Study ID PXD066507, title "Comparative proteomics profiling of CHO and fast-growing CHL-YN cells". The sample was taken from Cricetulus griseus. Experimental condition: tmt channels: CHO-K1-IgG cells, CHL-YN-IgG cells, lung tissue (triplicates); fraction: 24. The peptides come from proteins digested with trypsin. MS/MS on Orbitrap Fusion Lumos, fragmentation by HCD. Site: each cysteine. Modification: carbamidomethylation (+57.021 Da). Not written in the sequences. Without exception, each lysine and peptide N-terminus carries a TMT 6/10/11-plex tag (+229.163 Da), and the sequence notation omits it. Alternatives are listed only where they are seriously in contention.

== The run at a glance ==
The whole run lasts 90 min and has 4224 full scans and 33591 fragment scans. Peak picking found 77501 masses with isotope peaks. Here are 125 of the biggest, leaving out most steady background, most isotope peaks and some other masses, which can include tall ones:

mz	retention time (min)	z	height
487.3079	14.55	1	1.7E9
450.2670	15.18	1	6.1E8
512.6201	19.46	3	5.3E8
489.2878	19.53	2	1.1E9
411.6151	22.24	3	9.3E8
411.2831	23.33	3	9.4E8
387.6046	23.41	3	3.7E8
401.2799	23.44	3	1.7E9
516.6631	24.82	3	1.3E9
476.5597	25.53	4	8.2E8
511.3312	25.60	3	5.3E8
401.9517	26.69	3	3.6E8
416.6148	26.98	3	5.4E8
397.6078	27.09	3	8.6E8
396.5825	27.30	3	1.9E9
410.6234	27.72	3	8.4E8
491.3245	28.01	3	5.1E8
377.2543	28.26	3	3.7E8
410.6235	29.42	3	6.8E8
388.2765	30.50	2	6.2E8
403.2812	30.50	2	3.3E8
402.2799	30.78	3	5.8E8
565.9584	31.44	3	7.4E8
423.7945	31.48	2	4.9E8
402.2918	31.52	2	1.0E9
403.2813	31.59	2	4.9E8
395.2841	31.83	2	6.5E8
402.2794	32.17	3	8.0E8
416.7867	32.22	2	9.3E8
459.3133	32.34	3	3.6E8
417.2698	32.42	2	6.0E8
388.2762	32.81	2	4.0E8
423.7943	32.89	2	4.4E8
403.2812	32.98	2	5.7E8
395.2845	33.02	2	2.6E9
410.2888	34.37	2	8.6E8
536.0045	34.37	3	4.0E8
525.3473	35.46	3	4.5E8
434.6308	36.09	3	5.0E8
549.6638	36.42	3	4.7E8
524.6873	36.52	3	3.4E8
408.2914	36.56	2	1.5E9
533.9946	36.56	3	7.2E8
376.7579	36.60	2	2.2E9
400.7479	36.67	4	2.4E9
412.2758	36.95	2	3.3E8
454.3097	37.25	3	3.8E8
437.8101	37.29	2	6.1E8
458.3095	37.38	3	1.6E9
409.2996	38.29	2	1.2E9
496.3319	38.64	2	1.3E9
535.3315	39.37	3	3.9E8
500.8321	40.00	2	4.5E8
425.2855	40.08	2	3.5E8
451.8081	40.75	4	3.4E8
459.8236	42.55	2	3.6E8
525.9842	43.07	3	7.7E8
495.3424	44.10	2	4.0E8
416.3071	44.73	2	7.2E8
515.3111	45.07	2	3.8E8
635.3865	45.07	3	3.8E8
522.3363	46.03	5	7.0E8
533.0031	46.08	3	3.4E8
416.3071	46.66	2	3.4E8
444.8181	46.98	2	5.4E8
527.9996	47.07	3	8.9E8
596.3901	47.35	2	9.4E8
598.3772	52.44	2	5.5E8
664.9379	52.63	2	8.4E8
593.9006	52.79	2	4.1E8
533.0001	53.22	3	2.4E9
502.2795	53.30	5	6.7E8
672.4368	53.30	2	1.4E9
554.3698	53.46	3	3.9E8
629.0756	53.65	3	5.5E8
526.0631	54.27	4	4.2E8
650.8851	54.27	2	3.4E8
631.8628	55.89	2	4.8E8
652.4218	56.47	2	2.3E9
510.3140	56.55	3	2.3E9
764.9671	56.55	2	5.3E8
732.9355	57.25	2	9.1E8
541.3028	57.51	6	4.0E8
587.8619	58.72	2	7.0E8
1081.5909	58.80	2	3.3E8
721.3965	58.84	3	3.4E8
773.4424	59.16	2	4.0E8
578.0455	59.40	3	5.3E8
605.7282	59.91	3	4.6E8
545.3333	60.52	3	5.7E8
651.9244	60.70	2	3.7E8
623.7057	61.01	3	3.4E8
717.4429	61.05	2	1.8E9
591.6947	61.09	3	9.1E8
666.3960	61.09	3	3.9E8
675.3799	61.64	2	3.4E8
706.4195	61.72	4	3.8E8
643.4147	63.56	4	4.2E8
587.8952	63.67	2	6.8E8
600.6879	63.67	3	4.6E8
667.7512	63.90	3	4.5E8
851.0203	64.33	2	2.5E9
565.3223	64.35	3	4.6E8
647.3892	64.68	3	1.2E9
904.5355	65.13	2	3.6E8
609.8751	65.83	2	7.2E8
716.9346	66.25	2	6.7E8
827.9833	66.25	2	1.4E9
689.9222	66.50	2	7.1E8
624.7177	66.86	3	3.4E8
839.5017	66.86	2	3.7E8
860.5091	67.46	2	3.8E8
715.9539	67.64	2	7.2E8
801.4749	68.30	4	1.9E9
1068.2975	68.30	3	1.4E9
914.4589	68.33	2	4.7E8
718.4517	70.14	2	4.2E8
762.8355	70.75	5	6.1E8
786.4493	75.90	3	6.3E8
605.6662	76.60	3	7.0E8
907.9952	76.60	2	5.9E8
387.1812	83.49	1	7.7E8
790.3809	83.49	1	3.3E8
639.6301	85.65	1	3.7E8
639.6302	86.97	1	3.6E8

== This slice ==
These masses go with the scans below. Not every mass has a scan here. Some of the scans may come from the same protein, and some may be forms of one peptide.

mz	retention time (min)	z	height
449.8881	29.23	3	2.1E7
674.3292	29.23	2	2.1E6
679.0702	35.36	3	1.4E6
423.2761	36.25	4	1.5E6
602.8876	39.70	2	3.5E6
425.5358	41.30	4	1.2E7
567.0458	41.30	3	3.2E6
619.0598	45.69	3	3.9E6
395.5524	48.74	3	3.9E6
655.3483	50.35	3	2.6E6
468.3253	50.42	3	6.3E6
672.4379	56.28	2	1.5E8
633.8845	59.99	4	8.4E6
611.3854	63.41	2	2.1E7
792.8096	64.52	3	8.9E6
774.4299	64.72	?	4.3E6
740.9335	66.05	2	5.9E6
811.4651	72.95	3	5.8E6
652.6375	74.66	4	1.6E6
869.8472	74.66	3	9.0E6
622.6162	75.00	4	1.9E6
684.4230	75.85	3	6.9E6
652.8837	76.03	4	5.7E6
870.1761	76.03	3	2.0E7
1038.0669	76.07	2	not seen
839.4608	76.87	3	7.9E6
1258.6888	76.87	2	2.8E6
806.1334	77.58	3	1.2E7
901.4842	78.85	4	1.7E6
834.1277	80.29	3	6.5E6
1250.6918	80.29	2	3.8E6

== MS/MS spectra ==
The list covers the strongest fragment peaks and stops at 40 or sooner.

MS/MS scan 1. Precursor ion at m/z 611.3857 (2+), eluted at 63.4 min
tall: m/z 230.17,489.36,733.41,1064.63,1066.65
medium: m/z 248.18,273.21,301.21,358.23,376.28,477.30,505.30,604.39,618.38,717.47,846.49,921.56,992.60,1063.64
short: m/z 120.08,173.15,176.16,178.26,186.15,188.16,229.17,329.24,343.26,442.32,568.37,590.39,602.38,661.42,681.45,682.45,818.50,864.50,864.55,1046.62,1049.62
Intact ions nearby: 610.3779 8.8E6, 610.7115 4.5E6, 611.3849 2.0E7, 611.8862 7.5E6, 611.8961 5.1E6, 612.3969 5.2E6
Marked peaks:
m/z 120.08: imm(F)
m/z 230.17: cleaved tag
m/z 273.21: a1
m/z 301.21: b1
m/z 358.23: b2
m/z 376.28: y1
m/z 477.30: a3
m/z 489.36: y2
m/z 505.30: b3
m/z 590.39: a4
m/z 602.38: parent-H2O^2
m/z 604.39: y3
m/z 618.38: b4
m/z 717.47: y4
m/z 733.41: b5
m/z 818.50: a6
m/z 846.49: b6
m/z 864.55: y5
m/z 921.56: y6
Rank 1: AGFLDLK
Est. probability: 0.99
Protein: Talin 1 (Tln1, A0A8C2MVT2)

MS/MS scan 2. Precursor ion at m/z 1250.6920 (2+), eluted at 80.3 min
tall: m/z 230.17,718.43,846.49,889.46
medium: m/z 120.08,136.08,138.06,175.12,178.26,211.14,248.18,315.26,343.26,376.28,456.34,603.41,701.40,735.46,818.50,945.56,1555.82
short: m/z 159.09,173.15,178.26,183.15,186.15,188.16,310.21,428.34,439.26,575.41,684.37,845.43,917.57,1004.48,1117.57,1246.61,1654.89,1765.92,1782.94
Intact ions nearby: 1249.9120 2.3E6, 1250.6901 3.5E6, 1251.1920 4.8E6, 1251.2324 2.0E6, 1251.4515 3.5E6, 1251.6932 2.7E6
Marked peaks:
m/z 120.08: imm(F)
m/z 175.12: y1
m/z 183.15: internal-PL-CO
m/z 211.14: internal-PL
m/z 230.17: cleaved tag
m/z 310.21: internal-VPL
m/z 315.26: a1
m/z 343.26: b1
m/z 428.34: a2
m/z 439.26: internal-PLVE
m/z 456.34: b2
m/z 575.41: a3
m/z 603.41: b3
m/z 684.37: y6-NH3
m/z 701.40: y6
m/z 718.43: b4
m/z 818.50: a5
m/z 846.49: b5
m/z 889.46: y8
m/z 917.57: a6
m/z 945.56: b6
m/z 1004.48: y9
m/z 1117.57: y10
m/z 1246.61: y11
m/z 1555.82: y14
m/z 1654.89: y15
m/z 1765.92: y16-NH3
m/z 1782.94: y16
Rank 1: LLFDQVPLVEIDGMPLTQSR
Est. probability: 0.99
Protein: Glutathione S-transferase (LOC100753254, G3I5H1)

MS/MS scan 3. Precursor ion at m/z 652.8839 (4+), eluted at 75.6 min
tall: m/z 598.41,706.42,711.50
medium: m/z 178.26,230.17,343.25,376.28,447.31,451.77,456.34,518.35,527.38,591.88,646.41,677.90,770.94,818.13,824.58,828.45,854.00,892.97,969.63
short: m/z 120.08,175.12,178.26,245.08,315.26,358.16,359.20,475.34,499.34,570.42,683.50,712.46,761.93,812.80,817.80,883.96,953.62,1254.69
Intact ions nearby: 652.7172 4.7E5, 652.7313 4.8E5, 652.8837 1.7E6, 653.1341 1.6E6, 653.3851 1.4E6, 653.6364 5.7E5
Marked peaks:
m/z 230.17: cleaved tag
m/z 245.08: internal-ED
m/z 315.26: a1
m/z 343.25: b1
m/z 358.16: internal-LED
m/z 376.28: y1
m/z 447.31: y2
m/z 456.34: b2
m/z 518.35: y3
m/z 527.38: b3
m/z 570.42: a4
m/z 591.88: y9^2
m/z 598.41: b4
m/z 646.41: y4
m/z 677.90: y11^2
m/z 683.50: a5
m/z 706.42: y12^2
m/z 711.50: b5
m/z 761.93: y13-H2O^2
m/z 770.94: y13^2
m/z 824.58: b6
m/z 828.45: y14^2
m/z 883.96: y15-H2O^2
m/z 892.97: y15^2
m/z 953.62: b7
m/z 969.63: y7
Rank 1: LLAALLEDEGGN(+0.98)GRPLLQAAK
Est. probability: 0.99
Protein: Talin 1 (Tln1, A0A8C2MVT2)

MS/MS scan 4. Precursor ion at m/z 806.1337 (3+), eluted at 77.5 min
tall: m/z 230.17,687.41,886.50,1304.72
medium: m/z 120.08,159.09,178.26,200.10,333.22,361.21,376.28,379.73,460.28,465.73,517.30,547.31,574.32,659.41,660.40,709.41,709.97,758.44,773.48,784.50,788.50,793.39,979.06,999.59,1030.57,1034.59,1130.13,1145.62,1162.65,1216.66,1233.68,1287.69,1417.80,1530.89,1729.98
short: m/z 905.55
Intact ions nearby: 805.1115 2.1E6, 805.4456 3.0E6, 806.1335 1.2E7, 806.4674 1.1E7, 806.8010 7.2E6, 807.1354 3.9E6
Marked peaks:
m/z 200.10: internal-AQ
m/z 230.17: cleaved tag
m/z 333.22: a1
m/z 361.21: b1
m/z 376.28: y1
m/z 460.28: b2
m/z 517.30: b3
m/z 574.32: b4
m/z 659.41: a5
m/z 687.41: b5
m/z 709.41: y10^2
m/z 758.44: b6
m/z 886.50: b7
m/z 905.55: y5
m/z 979.06: y16^2
m/z 999.59: b8
m/z 1034.59: y6
m/z 1145.62: y7-NH3
m/z 1162.65: y7
m/z 1216.66: y8-NH3
m/z 1233.68: y8
m/z 1287.69: y9-NH3
m/z 1304.72: y9
m/z 1417.80: y10
m/z 1530.89: y11
m/z 1729.98: y13
Rank 1: MVGGIAQIIAAQEEMLRK
Est. probability: 0.99
Protein: Talin 1 (Tln1, A0A8C2MVT2)

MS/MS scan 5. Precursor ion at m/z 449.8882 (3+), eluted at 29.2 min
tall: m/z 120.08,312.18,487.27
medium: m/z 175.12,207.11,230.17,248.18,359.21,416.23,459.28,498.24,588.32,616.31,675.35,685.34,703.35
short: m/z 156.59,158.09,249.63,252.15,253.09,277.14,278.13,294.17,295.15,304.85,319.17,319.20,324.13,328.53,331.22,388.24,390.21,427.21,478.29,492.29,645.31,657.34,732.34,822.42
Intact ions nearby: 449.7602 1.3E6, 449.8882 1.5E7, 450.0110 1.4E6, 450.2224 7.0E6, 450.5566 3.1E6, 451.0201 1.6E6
Marked peaks:
m/z 120.08: imm(F)
m/z 156.59: y2^2
m/z 158.09: y1-NH3
m/z 175.12: y1
m/z 230.17: cleaved tag
m/z 249.63: y4^2
m/z 253.09: internal-DH
m/z 294.17: y2-H2O
m/z 295.15: y2-NH3
m/z 312.18: y2
m/z 324.13: internal-ADH
m/z 331.22: a1
m/z 359.21: b1
m/z 388.24: a2
m/z 416.23: b2
m/z 427.21: y3
m/z 459.28: a3
m/z 487.27: b3
m/z 498.24: y4
m/z 588.32: a4
m/z 616.31: b4
m/z 645.31: y5
m/z 675.35: a5
m/z 685.34: b5-H2O
m/z 703.35: b5
m/z 732.34: y6
Rank 1: EGAESFADHR
Est. probability: 0.99
Protein: Talin 1 (Tln1, A0A8C2MVT2)

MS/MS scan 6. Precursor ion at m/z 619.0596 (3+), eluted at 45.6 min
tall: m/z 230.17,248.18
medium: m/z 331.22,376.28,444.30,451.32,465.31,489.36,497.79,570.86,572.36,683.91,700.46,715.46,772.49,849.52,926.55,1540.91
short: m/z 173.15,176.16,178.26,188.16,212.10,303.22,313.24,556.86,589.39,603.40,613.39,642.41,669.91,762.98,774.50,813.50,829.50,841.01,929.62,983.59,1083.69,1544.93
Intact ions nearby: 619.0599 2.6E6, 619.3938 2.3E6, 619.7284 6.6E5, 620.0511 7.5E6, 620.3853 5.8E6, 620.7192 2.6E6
Marked peaks:
m/z 212.10: internal-PN
m/z 230.17: cleaved tag
m/z 303.22: a1
m/z 331.22: b1
m/z 376.28: y1
m/z 444.30: b2
m/z 465.31: b4^2
m/z 489.36: y2
m/z 570.86: b6^2
m/z 572.36: b3
m/z 613.39: parent-NH3^3
m/z 642.41: y7^2
m/z 683.91: b8^2
m/z 715.46: y4
m/z 762.98: y9^2
m/z 829.50: y5
m/z 926.55: y6
m/z 929.62: b4
Rank 1: TLQKPNPELK
Est. probability: 0.99
Protein: Talin 1 (Tln1, A0A8C2MVT2)

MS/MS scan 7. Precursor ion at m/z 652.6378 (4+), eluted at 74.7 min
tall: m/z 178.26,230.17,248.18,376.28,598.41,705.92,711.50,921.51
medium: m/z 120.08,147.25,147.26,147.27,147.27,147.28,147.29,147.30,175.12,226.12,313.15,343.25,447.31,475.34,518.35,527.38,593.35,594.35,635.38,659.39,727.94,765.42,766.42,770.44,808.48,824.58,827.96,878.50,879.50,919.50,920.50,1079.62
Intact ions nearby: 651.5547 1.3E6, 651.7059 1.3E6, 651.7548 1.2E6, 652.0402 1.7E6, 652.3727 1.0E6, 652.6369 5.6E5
Against scan 3, the neutral mass is about 0.98 Da lighter. Recurring here: scan 3's b1, b3, b4, b5, b6, y1, y2 and y3. Shifted by that mass, divided by the ion's charge: scan 3's y12^2 to 705.92, y13^2 to 770.44, y14^2 to 827.96.
Marked peaks:
m/z 230.17: cleaved tag
m/z 343.25: b1
m/z 376.28: y1
m/z 447.31: y2
m/z 518.35: y3
m/z 527.38: b3
m/z 598.41: b4
m/z 705.92: y12^2
m/z 711.50: b5
m/z 770.44: y13^2
m/z 824.58: b6
m/z 827.96: y14^2
Rank 1: LLAALLEDEGGNGRPLLQAAK
Est. probability: 0.99
Protein: Talin 1 (Tln1, A0A8C2MVT2)

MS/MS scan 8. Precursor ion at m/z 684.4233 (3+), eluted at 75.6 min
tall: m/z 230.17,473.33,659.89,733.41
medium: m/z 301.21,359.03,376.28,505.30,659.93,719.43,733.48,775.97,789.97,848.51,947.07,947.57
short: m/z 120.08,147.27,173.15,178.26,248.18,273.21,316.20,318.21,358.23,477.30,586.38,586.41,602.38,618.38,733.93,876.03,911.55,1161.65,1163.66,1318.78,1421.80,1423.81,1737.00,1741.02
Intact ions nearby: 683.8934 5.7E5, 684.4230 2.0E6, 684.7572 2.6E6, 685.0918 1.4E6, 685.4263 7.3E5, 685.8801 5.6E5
Compared with scan 1, this peptide measures about 829.49 Da heavier. Recurring here: that scan's b1, b2, b3, b4, b5 and y1.
Marked peaks:
m/z 120.08: imm(F)
m/z 230.17: cleaved tag
m/z 273.21: a1
m/z 301.21: b1
m/z 358.23: b2
m/z 376.28: y1
m/z 473.33: y2
m/z 477.30: a3
m/z 505.30: b3
m/z 586.38: internal-DLK
m/z 586.41: y3
m/z 602.38: b7^2
m/z 618.38: b4
m/z 659.89: b8^2
m/z 659.93: y7^2
m/z 733.41: b5
m/z 733.48: y4
m/z 789.97: b10^2
m/z 848.51: y5
m/z 876.03: y11^2
m/z 1318.78: b8
Rank 1: AGFLDLKDFLPK
Est. probability: 0.99
Protein: Talin 1 (Tln1, A0A8C2MVT2)

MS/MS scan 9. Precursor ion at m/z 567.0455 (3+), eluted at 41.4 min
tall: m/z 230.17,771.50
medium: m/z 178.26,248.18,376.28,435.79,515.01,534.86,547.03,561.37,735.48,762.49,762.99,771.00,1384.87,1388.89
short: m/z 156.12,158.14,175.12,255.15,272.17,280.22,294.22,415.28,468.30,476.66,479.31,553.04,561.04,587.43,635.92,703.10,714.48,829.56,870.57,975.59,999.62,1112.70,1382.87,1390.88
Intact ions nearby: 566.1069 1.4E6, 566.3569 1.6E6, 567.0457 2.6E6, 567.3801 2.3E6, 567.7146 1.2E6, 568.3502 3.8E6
Marked peaks:
m/z 175.12: y1
m/z 230.17: cleaved tag
m/z 255.15: y2-NH3
m/z 272.17: y2
m/z 294.22: b1^2
m/z 415.28: b3^2
m/z 435.79: y5^2
m/z 479.31: b4^2
m/z 561.04: parent-H2O^3
m/z 561.37: parent-NH3^3
m/z 587.43: b1
m/z 714.48: b6^2
m/z 829.56: b3
m/z 870.57: y5
m/z 999.62: y6
m/z 1112.70: y7
Rank 1: KLEQLKPR
Est. probability: 0.99
Protein: Talin 1 (Tln1, A0A8C2MVT2)

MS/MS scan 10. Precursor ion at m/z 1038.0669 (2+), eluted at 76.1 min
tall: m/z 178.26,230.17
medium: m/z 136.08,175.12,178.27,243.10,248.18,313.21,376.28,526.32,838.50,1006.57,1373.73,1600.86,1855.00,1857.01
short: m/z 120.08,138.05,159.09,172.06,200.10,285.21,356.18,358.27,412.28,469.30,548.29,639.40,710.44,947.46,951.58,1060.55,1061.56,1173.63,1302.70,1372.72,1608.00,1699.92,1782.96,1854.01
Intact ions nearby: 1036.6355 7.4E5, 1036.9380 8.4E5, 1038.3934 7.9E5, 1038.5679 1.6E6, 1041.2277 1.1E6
Marked peaks:
m/z 175.12: y1
m/z 230.17: cleaved tag
m/z 412.28: b2-CH4SO
m/z 469.30: b3-CH4SO
m/z 526.32: b4-CH4SO
m/z 548.29: y4
m/z 639.40: b5-CH4SO
m/z 710.44: b6-CH4SO
m/z 838.50: b7-CH4SO
m/z 947.46: y8
m/z 951.58: b8-CH4SO
m/z 1060.55: y9
m/z 1061.56: y9 iso1
m/z 1173.63: y10
m/z 1372.72: y12
Rank 1: M(+15.99)VGGIAQIIAAQEEMLR
Est. probability: 0.90
Protein: Talin 1 (Tln1, A0A8C2MVT2)

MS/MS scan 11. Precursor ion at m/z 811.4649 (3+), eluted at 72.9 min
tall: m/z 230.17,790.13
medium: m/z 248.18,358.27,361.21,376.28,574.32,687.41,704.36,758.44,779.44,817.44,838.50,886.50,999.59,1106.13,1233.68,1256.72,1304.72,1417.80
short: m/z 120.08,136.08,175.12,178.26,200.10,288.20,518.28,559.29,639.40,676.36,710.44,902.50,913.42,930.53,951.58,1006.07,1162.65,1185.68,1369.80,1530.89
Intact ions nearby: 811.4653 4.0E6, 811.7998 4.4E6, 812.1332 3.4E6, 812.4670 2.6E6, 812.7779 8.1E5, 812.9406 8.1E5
Against scan 4, this peptide measures about 15.99 Da heavier. Recurring here: scan 4's b1, b4, b5, b6, b7, b8 and y1.
Marked peaks:
m/z 230.17: cleaved tag
m/z 358.27: y1-H2O
m/z 361.21: b1
m/z 376.28: y1
m/z 574.32: b4
m/z 687.41: b5
m/z 758.44: b6
m/z 790.13: parent-CH4SO^3
m/z 886.50: b7
m/z 999.59: b8
m/z 1185.68: y8-CH4SO
m/z 1256.72: y9-CH4SO
m/z 1369.80: y10-CH4SO
Rank 1: MVGGIAQIIAAQEEM(+15.99)LRK
Est. probability: 0.90
Protein: Talin 1 (Tln1, A0A8C2MVT2)

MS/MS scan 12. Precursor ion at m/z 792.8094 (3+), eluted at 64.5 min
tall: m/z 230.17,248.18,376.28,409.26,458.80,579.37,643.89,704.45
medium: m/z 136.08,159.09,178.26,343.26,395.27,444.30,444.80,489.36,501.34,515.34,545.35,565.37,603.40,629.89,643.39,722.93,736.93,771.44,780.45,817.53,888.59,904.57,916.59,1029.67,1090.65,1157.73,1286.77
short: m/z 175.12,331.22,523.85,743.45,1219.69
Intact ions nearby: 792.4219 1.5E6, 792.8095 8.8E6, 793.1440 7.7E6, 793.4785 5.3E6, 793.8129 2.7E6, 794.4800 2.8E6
Marked peaks:
m/z 159.09: imm(W)
m/z 230.17: cleaved tag
m/z 331.22: b1
m/z 376.28: y1
m/z 409.26: b3^2
m/z 458.80: b4^2
m/z 489.36: y2
m/z 515.34: b5^2
m/z 579.37: b6^2
m/z 603.40: y3
m/z 643.89: b7^2
m/z 704.45: y4
m/z 736.93: b8^2
m/z 771.44: b9-H2O^2
m/z 780.45: b9^2
m/z 817.53: b3
m/z 888.59: a4
m/z 904.57: y6
m/z 916.59: b4
m/z 1029.67: b5
m/z 1090.65: y7
m/z 1157.73: b6
m/z 1219.69: y8
m/z 1286.77: b7
Rank 1: TKEVIQEWSLTNIK
Est. probability: 0.99
Protein: Talin 1 (Tln1, A0A8C2MVT2)

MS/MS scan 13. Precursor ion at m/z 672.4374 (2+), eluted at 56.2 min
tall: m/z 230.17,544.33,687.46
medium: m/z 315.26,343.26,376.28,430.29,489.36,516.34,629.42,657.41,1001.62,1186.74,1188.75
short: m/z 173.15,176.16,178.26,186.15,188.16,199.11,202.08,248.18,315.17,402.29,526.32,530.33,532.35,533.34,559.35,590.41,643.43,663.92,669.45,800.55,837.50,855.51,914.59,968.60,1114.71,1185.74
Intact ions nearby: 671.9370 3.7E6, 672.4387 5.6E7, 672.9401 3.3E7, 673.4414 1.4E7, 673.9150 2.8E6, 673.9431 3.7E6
Marked peaks:
m/z 199.11: internal-PT
m/z 202.08: internal-SN
m/z 230.17: cleaved tag
m/z 315.17: internal-SNI
m/z 315.26: a1
m/z 343.26: b1
m/z 376.28: y1
m/z 402.29: a2
m/z 430.29: b2
m/z 489.36: y2
m/z 516.34: a3
m/z 526.32: b3-H2O
m/z 544.33: b3
m/z 590.41: y3
m/z 629.42: a4
m/z 657.41: b4
m/z 663.92: parent-NH3^2
m/z 669.45: y4-H2O
m/z 687.46: y4
m/z 800.55: y5
m/z 837.50: b6-H2O
m/z 855.51: b6
m/z 914.59: y6
m/z 968.60: b7
m/z 1001.62: y7
Rank 1: ISNIPTIK
Est. probability: 0.99
Protein: Glutathione S-transferase (LOC100753254, G3I5H1)

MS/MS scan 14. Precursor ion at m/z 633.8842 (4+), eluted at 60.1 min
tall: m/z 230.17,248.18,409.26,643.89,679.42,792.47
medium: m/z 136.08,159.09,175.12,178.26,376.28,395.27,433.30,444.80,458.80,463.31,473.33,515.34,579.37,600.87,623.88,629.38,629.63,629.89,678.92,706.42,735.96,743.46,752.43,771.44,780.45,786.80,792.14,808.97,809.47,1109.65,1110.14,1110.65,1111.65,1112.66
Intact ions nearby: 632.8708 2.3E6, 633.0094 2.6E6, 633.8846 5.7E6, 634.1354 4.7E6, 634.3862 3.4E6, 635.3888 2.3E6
Compared with scan 12, this peptide measures about 156.10 Da heavier. Shared peaks include that scan's b3^2, b4^2, b5^2, b6^2, b7^2 and b9^2.
Marked peaks:
m/z 159.09: imm(W)
m/z 175.12: y1
m/z 230.17: cleaved tag
m/z 409.26: b3^2
m/z 458.80: b4^2
m/z 515.34: b5^2
m/z 579.37: b6^2
m/z 623.88: y8^2
m/z 629.38: parent-H2O^4
m/z 629.63: parent-NH3^4
m/z 629.89: parent-NH3^4 iso1
m/z 643.89: b7^2
m/z 752.43: y10^2
m/z 771.44: b9-H2O^2
m/z 780.45: b9^2
m/z 808.97: y11^2
m/z 809.47: y11^2 iso1
Rank 1: TKEVIQEWSLTNIKR
Est. probability: 0.99
Protein: Talin 1 (Tln1, A0A8C2MVT2)

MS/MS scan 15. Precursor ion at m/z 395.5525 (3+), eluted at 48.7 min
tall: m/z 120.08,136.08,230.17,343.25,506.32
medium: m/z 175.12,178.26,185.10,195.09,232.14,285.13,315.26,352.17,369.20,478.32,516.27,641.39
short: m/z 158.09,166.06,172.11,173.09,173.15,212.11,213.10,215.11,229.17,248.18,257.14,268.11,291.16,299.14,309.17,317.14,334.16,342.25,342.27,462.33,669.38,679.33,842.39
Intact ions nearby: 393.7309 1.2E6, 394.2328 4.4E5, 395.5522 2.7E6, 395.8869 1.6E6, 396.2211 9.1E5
Marked peaks:
m/z 120.08: imm(F)
m/z 136.08: imm(Y)
m/z 158.09: y1-NH3
m/z 175.12: y1
m/z 185.10: y3^2
m/z 195.09: internal-HG
m/z 215.11: y2-NH3
m/z 230.17: cleaved tag
m/z 232.14: y2
m/z 257.14: internal-FH-CO
m/z 285.13: internal-FH
m/z 315.26: a1
m/z 343.25: b1
m/z 352.17: y3-NH3
m/z 369.20: y3
m/z 478.32: a2
m/z 506.32: b2
m/z 516.27: y4
m/z 641.39: a3
m/z 669.38: b3
m/z 679.33: y5
m/z 842.39: y6
Rank 1: LYYFHGR
Est. probability: 0.99
Protein: Glutathione S-transferase (LOC100753254, G3I5H1)

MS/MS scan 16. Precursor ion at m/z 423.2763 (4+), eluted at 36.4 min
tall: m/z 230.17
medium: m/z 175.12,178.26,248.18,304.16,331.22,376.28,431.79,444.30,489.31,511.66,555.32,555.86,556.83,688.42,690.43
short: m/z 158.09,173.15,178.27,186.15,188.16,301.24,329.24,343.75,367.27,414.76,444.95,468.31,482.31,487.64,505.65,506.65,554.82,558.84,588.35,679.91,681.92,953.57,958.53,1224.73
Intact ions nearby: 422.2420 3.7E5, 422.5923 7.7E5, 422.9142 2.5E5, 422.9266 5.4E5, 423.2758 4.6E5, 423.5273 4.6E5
Marked peaks:
m/z 230.17: cleaved tag
m/z 331.22: b1
m/z 367.27: y2^2
m/z 376.28: y1
m/z 414.76: b5^2
m/z 431.79: y3^2
m/z 444.30: b2
m/z 489.31: y4^2
m/z 558.84: y5-NH3^2
Rank 1: TLLRDEKK
Est. probability: 0.95
Protein: Talin 1 (Tln1, A0A8C2MVT2)

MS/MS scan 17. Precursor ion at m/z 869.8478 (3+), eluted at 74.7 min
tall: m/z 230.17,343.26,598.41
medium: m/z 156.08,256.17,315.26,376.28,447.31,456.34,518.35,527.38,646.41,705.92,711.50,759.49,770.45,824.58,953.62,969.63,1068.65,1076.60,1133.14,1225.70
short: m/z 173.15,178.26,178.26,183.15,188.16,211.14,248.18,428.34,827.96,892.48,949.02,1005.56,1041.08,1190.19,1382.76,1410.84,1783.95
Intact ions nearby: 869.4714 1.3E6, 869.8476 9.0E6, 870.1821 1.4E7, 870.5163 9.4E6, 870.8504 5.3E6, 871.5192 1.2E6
The same neutral mass as scan 7, in a different charge state and at about the same time. The peaks in common include scan 7's b5, b6, y1, y2, y3, y12^2, y13^2 and y14^2.
Marked peaks:
m/z 183.15: internal-PL-CO
m/z 211.14: internal-PL
m/z 230.17: cleaved tag
m/z 256.17: internal-LAA
m/z 315.26: a1
m/z 343.26: b1
m/z 376.28: y1
m/z 428.34: a2
m/z 447.31: y2
m/z 456.34: b2
m/z 518.35: y3
m/z 527.38: b3
m/z 598.41: b4
m/z 646.41: y4
m/z 705.92: y12^2
m/z 711.50: b5
m/z 759.49: y5
m/z 770.45: y13^2
m/z 824.58: b6
m/z 827.96: y14^2
m/z 892.48: y15^2
m/z 949.02: y16^2
m/z 953.62: b7
m/z 969.63: y7
m/z 1005.56: y17^2
m/z 1041.08: y18^2
m/z 1068.65: b8
m/z 1076.60: y19^2
m/z 1133.14: y20^2
m/z 1410.84: y12
m/z 1783.95: y15
Rank 1: LLAALLEDEGGNGRPLLQAAK
Est. probability: 0.99
Protein: Talin 1 (Tln1, A0A8C2MVT2)

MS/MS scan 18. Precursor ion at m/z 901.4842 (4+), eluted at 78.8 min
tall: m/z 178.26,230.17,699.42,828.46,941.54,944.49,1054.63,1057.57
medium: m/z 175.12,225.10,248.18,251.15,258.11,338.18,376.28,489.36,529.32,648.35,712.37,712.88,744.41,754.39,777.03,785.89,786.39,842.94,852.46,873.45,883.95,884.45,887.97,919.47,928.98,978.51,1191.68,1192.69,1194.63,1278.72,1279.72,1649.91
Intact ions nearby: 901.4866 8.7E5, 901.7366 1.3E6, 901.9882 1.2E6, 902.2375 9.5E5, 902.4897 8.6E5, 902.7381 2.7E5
Marked peaks:
m/z 175.12: y1
m/z 225.10: internal-SH
m/z 230.17: cleaved tag
m/z 251.15: internal-LH
m/z 258.11: internal-QE
m/z 338.18: internal-ISH
m/z 529.32: b3
m/z 648.35: b10^2
m/z 699.42: y7
m/z 712.37: b11^2
m/z 712.88: b11^2 iso1
m/z 744.41: b5
m/z 785.89: b12^2
m/z 786.39: b12^2 iso1
m/z 828.46: y8
m/z 873.45: b6
m/z 883.95: b14-H2O^2
m/z 884.45: b14-H2O^2 iso1
m/z 919.47: b15-H2O^2
m/z 941.54: y9
m/z 944.49: b7
m/z 1054.63: y10
m/z 1057.57: b8
m/z 1191.68: y11
m/z 1192.69: y11 iso1
m/z 1194.63: b9
m/z 1278.72: y12
m/z 1279.72: y12 iso1
Rank 1: EGISQEALHTQM(+15.99)LTAVQEISHLIEPLATAAR
Est. probability: 0.99
Protein: Talin 1 (Tln1, A0A8C2MVT2)

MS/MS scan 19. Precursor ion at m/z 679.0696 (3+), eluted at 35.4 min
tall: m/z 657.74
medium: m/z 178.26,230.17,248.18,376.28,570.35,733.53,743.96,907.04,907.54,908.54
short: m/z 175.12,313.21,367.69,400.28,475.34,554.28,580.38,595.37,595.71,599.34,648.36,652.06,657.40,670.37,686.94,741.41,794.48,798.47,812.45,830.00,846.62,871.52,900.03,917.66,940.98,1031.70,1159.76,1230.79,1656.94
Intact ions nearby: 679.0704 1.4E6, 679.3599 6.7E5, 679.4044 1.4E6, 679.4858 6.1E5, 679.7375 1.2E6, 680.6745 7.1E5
Marked peaks:
m/z 230.17: cleaved tag
m/z 376.28: y1
m/z 580.38: y6^2
m/z 599.34: b4-CH4SO
m/z 657.74: parent-CH4SO^3
m/z 670.37: b5-CH4SO
m/z 686.94: y9^2
m/z 733.53: y2
m/z 741.41: b6-CH4SO
m/z 743.96: y10^2
m/z 794.48: y11^2
m/z 812.45: b7-CH4SO
m/z 830.00: y12^2
m/z 846.62: y3
m/z 917.66: y4
m/z 1031.70: y5
m/z 1159.76: y6
m/z 1230.79: y7
Rank 1: M(+15.99)ATNAAAQNAIKK
Est. probability: 0.99
Protein: Talin 1 (Tln1, A0A8C2MVT2)

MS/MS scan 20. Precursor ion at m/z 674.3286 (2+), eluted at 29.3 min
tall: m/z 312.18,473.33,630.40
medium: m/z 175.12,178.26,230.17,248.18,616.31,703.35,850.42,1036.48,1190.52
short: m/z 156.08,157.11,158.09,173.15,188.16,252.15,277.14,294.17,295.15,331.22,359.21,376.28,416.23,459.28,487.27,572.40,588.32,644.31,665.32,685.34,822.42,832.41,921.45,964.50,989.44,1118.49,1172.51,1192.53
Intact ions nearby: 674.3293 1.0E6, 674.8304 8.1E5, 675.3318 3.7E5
Same neutral mass as scan 5, in a different charge state and at about the same time. The peaks in common include scan 5's b1, b2, b3, b4, b5, y1 and y2.
Marked peaks:
m/z 157.11: y1-H2O
m/z 158.09: y1-NH3
m/z 175.12: y1
m/z 230.17: cleaved tag
m/z 294.17: y2-H2O
m/z 295.15: y2-NH3
m/z 312.18: y2
m/z 331.22: a1
m/z 359.21: b1
m/z 416.23: b2
m/z 459.28: a3
m/z 487.27: b3
m/z 588.32: a4
m/z 616.31: b4
m/z 665.32: parent-H2O^2
m/z 685.34: b5-H2O
m/z 703.35: b5
m/z 822.42: a6
m/z 832.41: b6-H2O
m/z 850.42: b6
m/z 921.45: b7
m/z 989.44: y9
m/z 1036.48: b8
Rank 1: EGAESFADHR
Est. probability: 0.99
Protein: Talin 1 (Tln1, A0A8C2MVT2)

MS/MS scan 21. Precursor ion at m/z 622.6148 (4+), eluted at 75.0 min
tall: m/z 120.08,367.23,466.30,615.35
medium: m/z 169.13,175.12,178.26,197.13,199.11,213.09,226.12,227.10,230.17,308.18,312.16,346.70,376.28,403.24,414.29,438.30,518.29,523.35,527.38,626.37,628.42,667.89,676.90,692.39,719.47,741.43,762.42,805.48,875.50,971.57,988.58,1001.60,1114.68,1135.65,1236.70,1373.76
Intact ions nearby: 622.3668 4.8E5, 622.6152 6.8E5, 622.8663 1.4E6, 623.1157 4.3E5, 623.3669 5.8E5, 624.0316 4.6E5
Marked peaks:
m/z 120.08: imm(F)
m/z 169.13: internal-VP-CO
m/z 175.12: y1
m/z 197.13: internal-VP
m/z 199.11: internal-PT
m/z 227.10: internal-PE
m/z 230.17: cleaved tag
m/z 308.18: y5^2
m/z 346.70: b4^2
m/z 367.23: b1
m/z 403.24: b5^2
m/z 438.30: a2
m/z 466.30: b2
m/z 518.29: y4
m/z 615.35: y5
m/z 626.37: b9^2
m/z 667.89: b10-H2O^2
m/z 676.90: b10^2
m/z 692.39: b4
m/z 741.43: b11-H2O^2
m/z 762.42: y6
m/z 805.48: b5
m/z 875.50: y7
m/z 988.58: y8
m/z 1001.60: b7
m/z 1114.68: b8
m/z 1135.65: y9
m/z 1236.70: y10
m/z 1373.76: y11
Rank 1: HVPELPVIHTFLLFPTIER
Est. probability: 0.99
Protein: Lipid droplet-associated hydrolase (I79_008571, G3HDI7)
Likely also present: ALLTTNQLPQPDVFPVFK [z=4] - y1 376.28, b2 414.29, y2 523.35, b3 527.38, b4 628.42, y4 719.47, b7 971.57

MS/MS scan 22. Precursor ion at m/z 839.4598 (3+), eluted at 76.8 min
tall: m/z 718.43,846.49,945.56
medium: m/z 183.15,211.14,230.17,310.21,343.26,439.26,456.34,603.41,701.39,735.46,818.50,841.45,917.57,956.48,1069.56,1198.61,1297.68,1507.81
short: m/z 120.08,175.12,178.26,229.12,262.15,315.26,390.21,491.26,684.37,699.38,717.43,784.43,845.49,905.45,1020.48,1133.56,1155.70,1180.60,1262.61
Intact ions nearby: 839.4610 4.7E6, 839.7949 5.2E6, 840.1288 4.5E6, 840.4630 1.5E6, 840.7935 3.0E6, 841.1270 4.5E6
Relative to scan 2, the neutral mass is about 15.99 Da heavier. Recurring here: scan 2's b1, b2, b3, b4, b5, b6, y1 and y6. Shifted by that mass: scan 2's y8 to 905.45, y9 to 1020.48, y10 to 1133.56, y11 to 1262.61.
Marked peaks:
m/z 120.08: imm(F)
m/z 175.12: y1
m/z 183.15: internal-PL-CO
m/z 211.14: internal-PL
m/z 229.12: internal-VE
m/z 230.17: cleaved tag
m/z 262.15: y2
m/z 310.21: internal-VPL
m/z 315.26: a1
m/z 343.26: b1
m/z 390.21: y3
m/z 439.26: internal-PLVE
m/z 456.34: b2
m/z 491.26: y4
m/z 603.41: b3
m/z 684.37: y6-NH3
m/z 701.39: y6
m/z 718.43: b4
m/z 784.43: y7-CH4SO
m/z 818.50: a5
m/z 841.45: y8-CH4SO
m/z 846.49: b5
m/z 905.45: y8
m/z 917.57: a6
m/z 945.56: b6
m/z 956.48: y9-CH4SO
m/z 1020.48: y9
m/z 1069.56: y10-CH4SO
m/z 1133.56: y10
m/z 1155.70: b8
m/z 1198.61: y11-CH4SO
m/z 1262.61: y11
m/z 1297.68: y12-CH4SO
m/z 1507.81: y14-CH4SO
Rank 1: LLFDQVPLVEIDGM(+15.99)PLTQSR
Est. probability: 0.99
Protein: Glutathione S-transferase (LOC100753254, G3I5H1)

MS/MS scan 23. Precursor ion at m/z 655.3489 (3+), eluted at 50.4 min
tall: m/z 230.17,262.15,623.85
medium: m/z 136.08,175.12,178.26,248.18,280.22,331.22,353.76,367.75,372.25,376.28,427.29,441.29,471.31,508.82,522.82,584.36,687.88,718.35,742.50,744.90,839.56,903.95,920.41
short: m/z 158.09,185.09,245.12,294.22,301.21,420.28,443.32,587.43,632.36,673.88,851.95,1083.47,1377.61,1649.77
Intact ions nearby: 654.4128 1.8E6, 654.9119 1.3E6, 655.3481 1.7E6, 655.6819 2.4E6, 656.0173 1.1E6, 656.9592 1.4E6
Marked peaks:
m/z 136.08: imm(Y)
m/z 158.09: y1-NH3
m/z 175.12: y1
m/z 230.17: cleaved tag
m/z 245.12: y2-NH3
m/z 262.15: y2
m/z 294.22: b1^2
m/z 367.75: b2^2
m/z 441.29: b3^2
m/z 522.82: b4^2
m/z 587.43: b1
m/z 623.85: b6^2
m/z 687.88: b7^2
m/z 718.35: y6
m/z 744.90: b8^2
m/z 851.95: b10^2
m/z 920.41: y8
m/z 1083.47: y9
m/z 1377.61: y11
Rank 1: KFFYSDQNVDSR
Est. probability: 0.99
Protein: Talin 1 (Tln1, A0A8C2MVT2)

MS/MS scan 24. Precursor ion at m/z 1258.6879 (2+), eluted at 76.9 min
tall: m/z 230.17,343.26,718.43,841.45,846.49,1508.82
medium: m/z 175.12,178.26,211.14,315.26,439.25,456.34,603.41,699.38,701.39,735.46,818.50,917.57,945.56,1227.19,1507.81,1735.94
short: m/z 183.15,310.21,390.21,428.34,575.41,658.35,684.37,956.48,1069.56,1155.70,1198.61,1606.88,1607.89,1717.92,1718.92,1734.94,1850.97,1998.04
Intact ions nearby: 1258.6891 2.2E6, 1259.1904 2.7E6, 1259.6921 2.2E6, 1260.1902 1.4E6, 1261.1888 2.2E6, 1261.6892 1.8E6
The same neutral mass as scan 22, in a different charge state and at about the same time. The peaks in common include scan 22's b3, b4, b5, b6, b8, y1, y3 and y6.
Marked peaks:
m/z 175.12: y1
m/z 183.15: internal-PL-CO
m/z 211.14: internal-PL
m/z 230.17: cleaved tag
m/z 310.21: internal-VPL
m/z 315.26: a1
m/z 343.26: b1
m/z 390.21: y3
m/z 428.34: a2
m/z 439.25: internal-PLVE
m/z 456.34: b2
m/z 575.41: a3
m/z 603.41: b3
m/z 684.37: y6-NH3
m/z 701.39: y6
m/z 718.43: b4
m/z 818.50: a5
m/z 841.45: y8-CH4SO
m/z 846.49: b5
m/z 917.57: a6
m/z 945.56: b6
m/z 956.48: y9-CH4SO
m/z 1069.56: y10-CH4SO
m/z 1155.70: b8
m/z 1198.61: y11-CH4SO
m/z 1507.81: y14-CH4SO
m/z 1508.82: y14-CH4SO iso1
m/z 1606.88: y15-CH4SO
m/z 1607.89: y15-CH4SO iso1
m/z 1734.94: y16-CH4SO
m/z 1735.94: y16-CH4SO iso1
Rank 1: LLFDQVPLVEIDGM(+15.99)PLTQSR
Est. probability: 0.99
Protein: Glutathione S-transferase (LOC100753254, G3I5H1)

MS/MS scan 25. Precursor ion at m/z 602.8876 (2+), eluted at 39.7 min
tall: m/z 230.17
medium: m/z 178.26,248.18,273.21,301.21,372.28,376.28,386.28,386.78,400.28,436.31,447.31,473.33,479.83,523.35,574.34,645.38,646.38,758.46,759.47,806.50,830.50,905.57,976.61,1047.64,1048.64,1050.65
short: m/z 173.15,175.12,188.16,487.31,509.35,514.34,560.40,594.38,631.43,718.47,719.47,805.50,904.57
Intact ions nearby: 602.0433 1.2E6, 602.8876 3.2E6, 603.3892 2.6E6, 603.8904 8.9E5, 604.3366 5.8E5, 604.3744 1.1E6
Marked peaks:
m/z 230.17: cleaved tag
m/z 273.21: a1
m/z 301.21: b1
m/z 372.28: a2
m/z 376.28: y1
m/z 400.28: b2
m/z 447.31: y2
m/z 487.31: b3
m/z 560.40: y3
m/z 574.34: b4
m/z 631.43: y4
m/z 645.38: b5
m/z 718.47: y5
m/z 758.46: b6
m/z 805.50: y6
m/z 904.57: y7
Rank 1: AVSSAIAK
Est. probability: 0.99
Protein: Talin 1 (Tln1, A0A8C2MVT2)

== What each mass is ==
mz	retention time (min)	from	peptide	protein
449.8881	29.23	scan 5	EGAESFADHR	Tln1
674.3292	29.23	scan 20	EGAESFADHR	Tln1
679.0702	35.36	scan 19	M(+15.99)ATNAAAQNAIKK	Tln1
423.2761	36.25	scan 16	TLLRDEKK	Tln1
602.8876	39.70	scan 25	AVSSAIAK	Tln1
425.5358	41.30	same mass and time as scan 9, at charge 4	KLEQLKPR	Tln1
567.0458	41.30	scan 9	KLEQLKPR	Tln1
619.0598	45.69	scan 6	TLQKPNPELK	Tln1
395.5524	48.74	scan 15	LYYFHGR	Glutathione S-transferase (G3I5H1)
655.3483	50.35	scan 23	KFFYSDQNVDSR	Tln1
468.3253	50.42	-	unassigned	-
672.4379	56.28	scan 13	ISNIPTIK	Glutathione S-transferase (G3I5H1)
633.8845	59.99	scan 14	TKEVIQEWSLTNIKR	Tln1
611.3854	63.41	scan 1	AGFLDLK	Tln1
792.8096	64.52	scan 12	TKEVIQEWSLTNIK	Tln1
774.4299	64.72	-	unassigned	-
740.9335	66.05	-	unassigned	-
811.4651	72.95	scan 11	MVGGIAQIIAAQEEM(+15.99)LRK	Tln1
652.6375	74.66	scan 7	LLAALLEDEGGNGRPLLQAAK	Tln1
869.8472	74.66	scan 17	LLAALLEDEGGNGRPLLQAAK	Tln1
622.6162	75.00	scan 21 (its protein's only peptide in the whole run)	HVPELPVIHTFLLFPTIER	Lipid droplet-associated hydrolase (G3HDI7) (rests on one peptide)
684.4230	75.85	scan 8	AGFLDLKDFLPK	Tln1
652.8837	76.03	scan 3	LLAALLEDEGGN(+0.98)GRPLLQAAK	Tln1
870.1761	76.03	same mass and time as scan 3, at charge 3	LLAALLEDEGGN(+0.98)GRPLLQAAK	Tln1
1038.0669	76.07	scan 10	M(+15.99)VGGIAQIIAAQEEMLR	Tln1
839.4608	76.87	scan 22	LLFDQVPLVEIDGM(+15.99)PLTQSR	Glutathione S-transferase (G3I5H1)
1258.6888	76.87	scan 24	LLFDQVPLVEIDGM(+15.99)PLTQSR	Glutathione S-transferase (G3I5H1)
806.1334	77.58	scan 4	MVGGIAQIIAAQEEMLRK	Tln1
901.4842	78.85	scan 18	EGISQEALHTQM(+15.99)LTAVQEISHLIEPLATAAR	Tln1
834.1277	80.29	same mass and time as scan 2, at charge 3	LLFDQVPLVEIDGMPLTQSR	Glutathione S-transferase (G3I5H1)
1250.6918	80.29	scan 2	LLFDQVPLVEIDGMPLTQSR	Glutathione S-transferase (G3I5H1)

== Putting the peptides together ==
- Scans 1, 3, 4, 5, 6, 7, 8, 9, 10, 11, 12, 14, 16, 17, 18, 19, 20, 23 and 25: 15 peptides of Talin 1 (Tln1, A0A8C2MVT2). These scans cover residues 150-157, 196-207, 257-268, 344-358, 593-613, 899-911, 1097-1104, 1691-1721, 2007-2016, 2257-2266, 2322-2329 and 2494-2511 of its 2541 residues.
- Scans 2, 13, 15, 22 and 24: 3 peptides of Glutathione S-transferase (LOC100753254, G3I5H1). These scans cover residues 7-13, 50-69 and 188-195 of its 222 residues.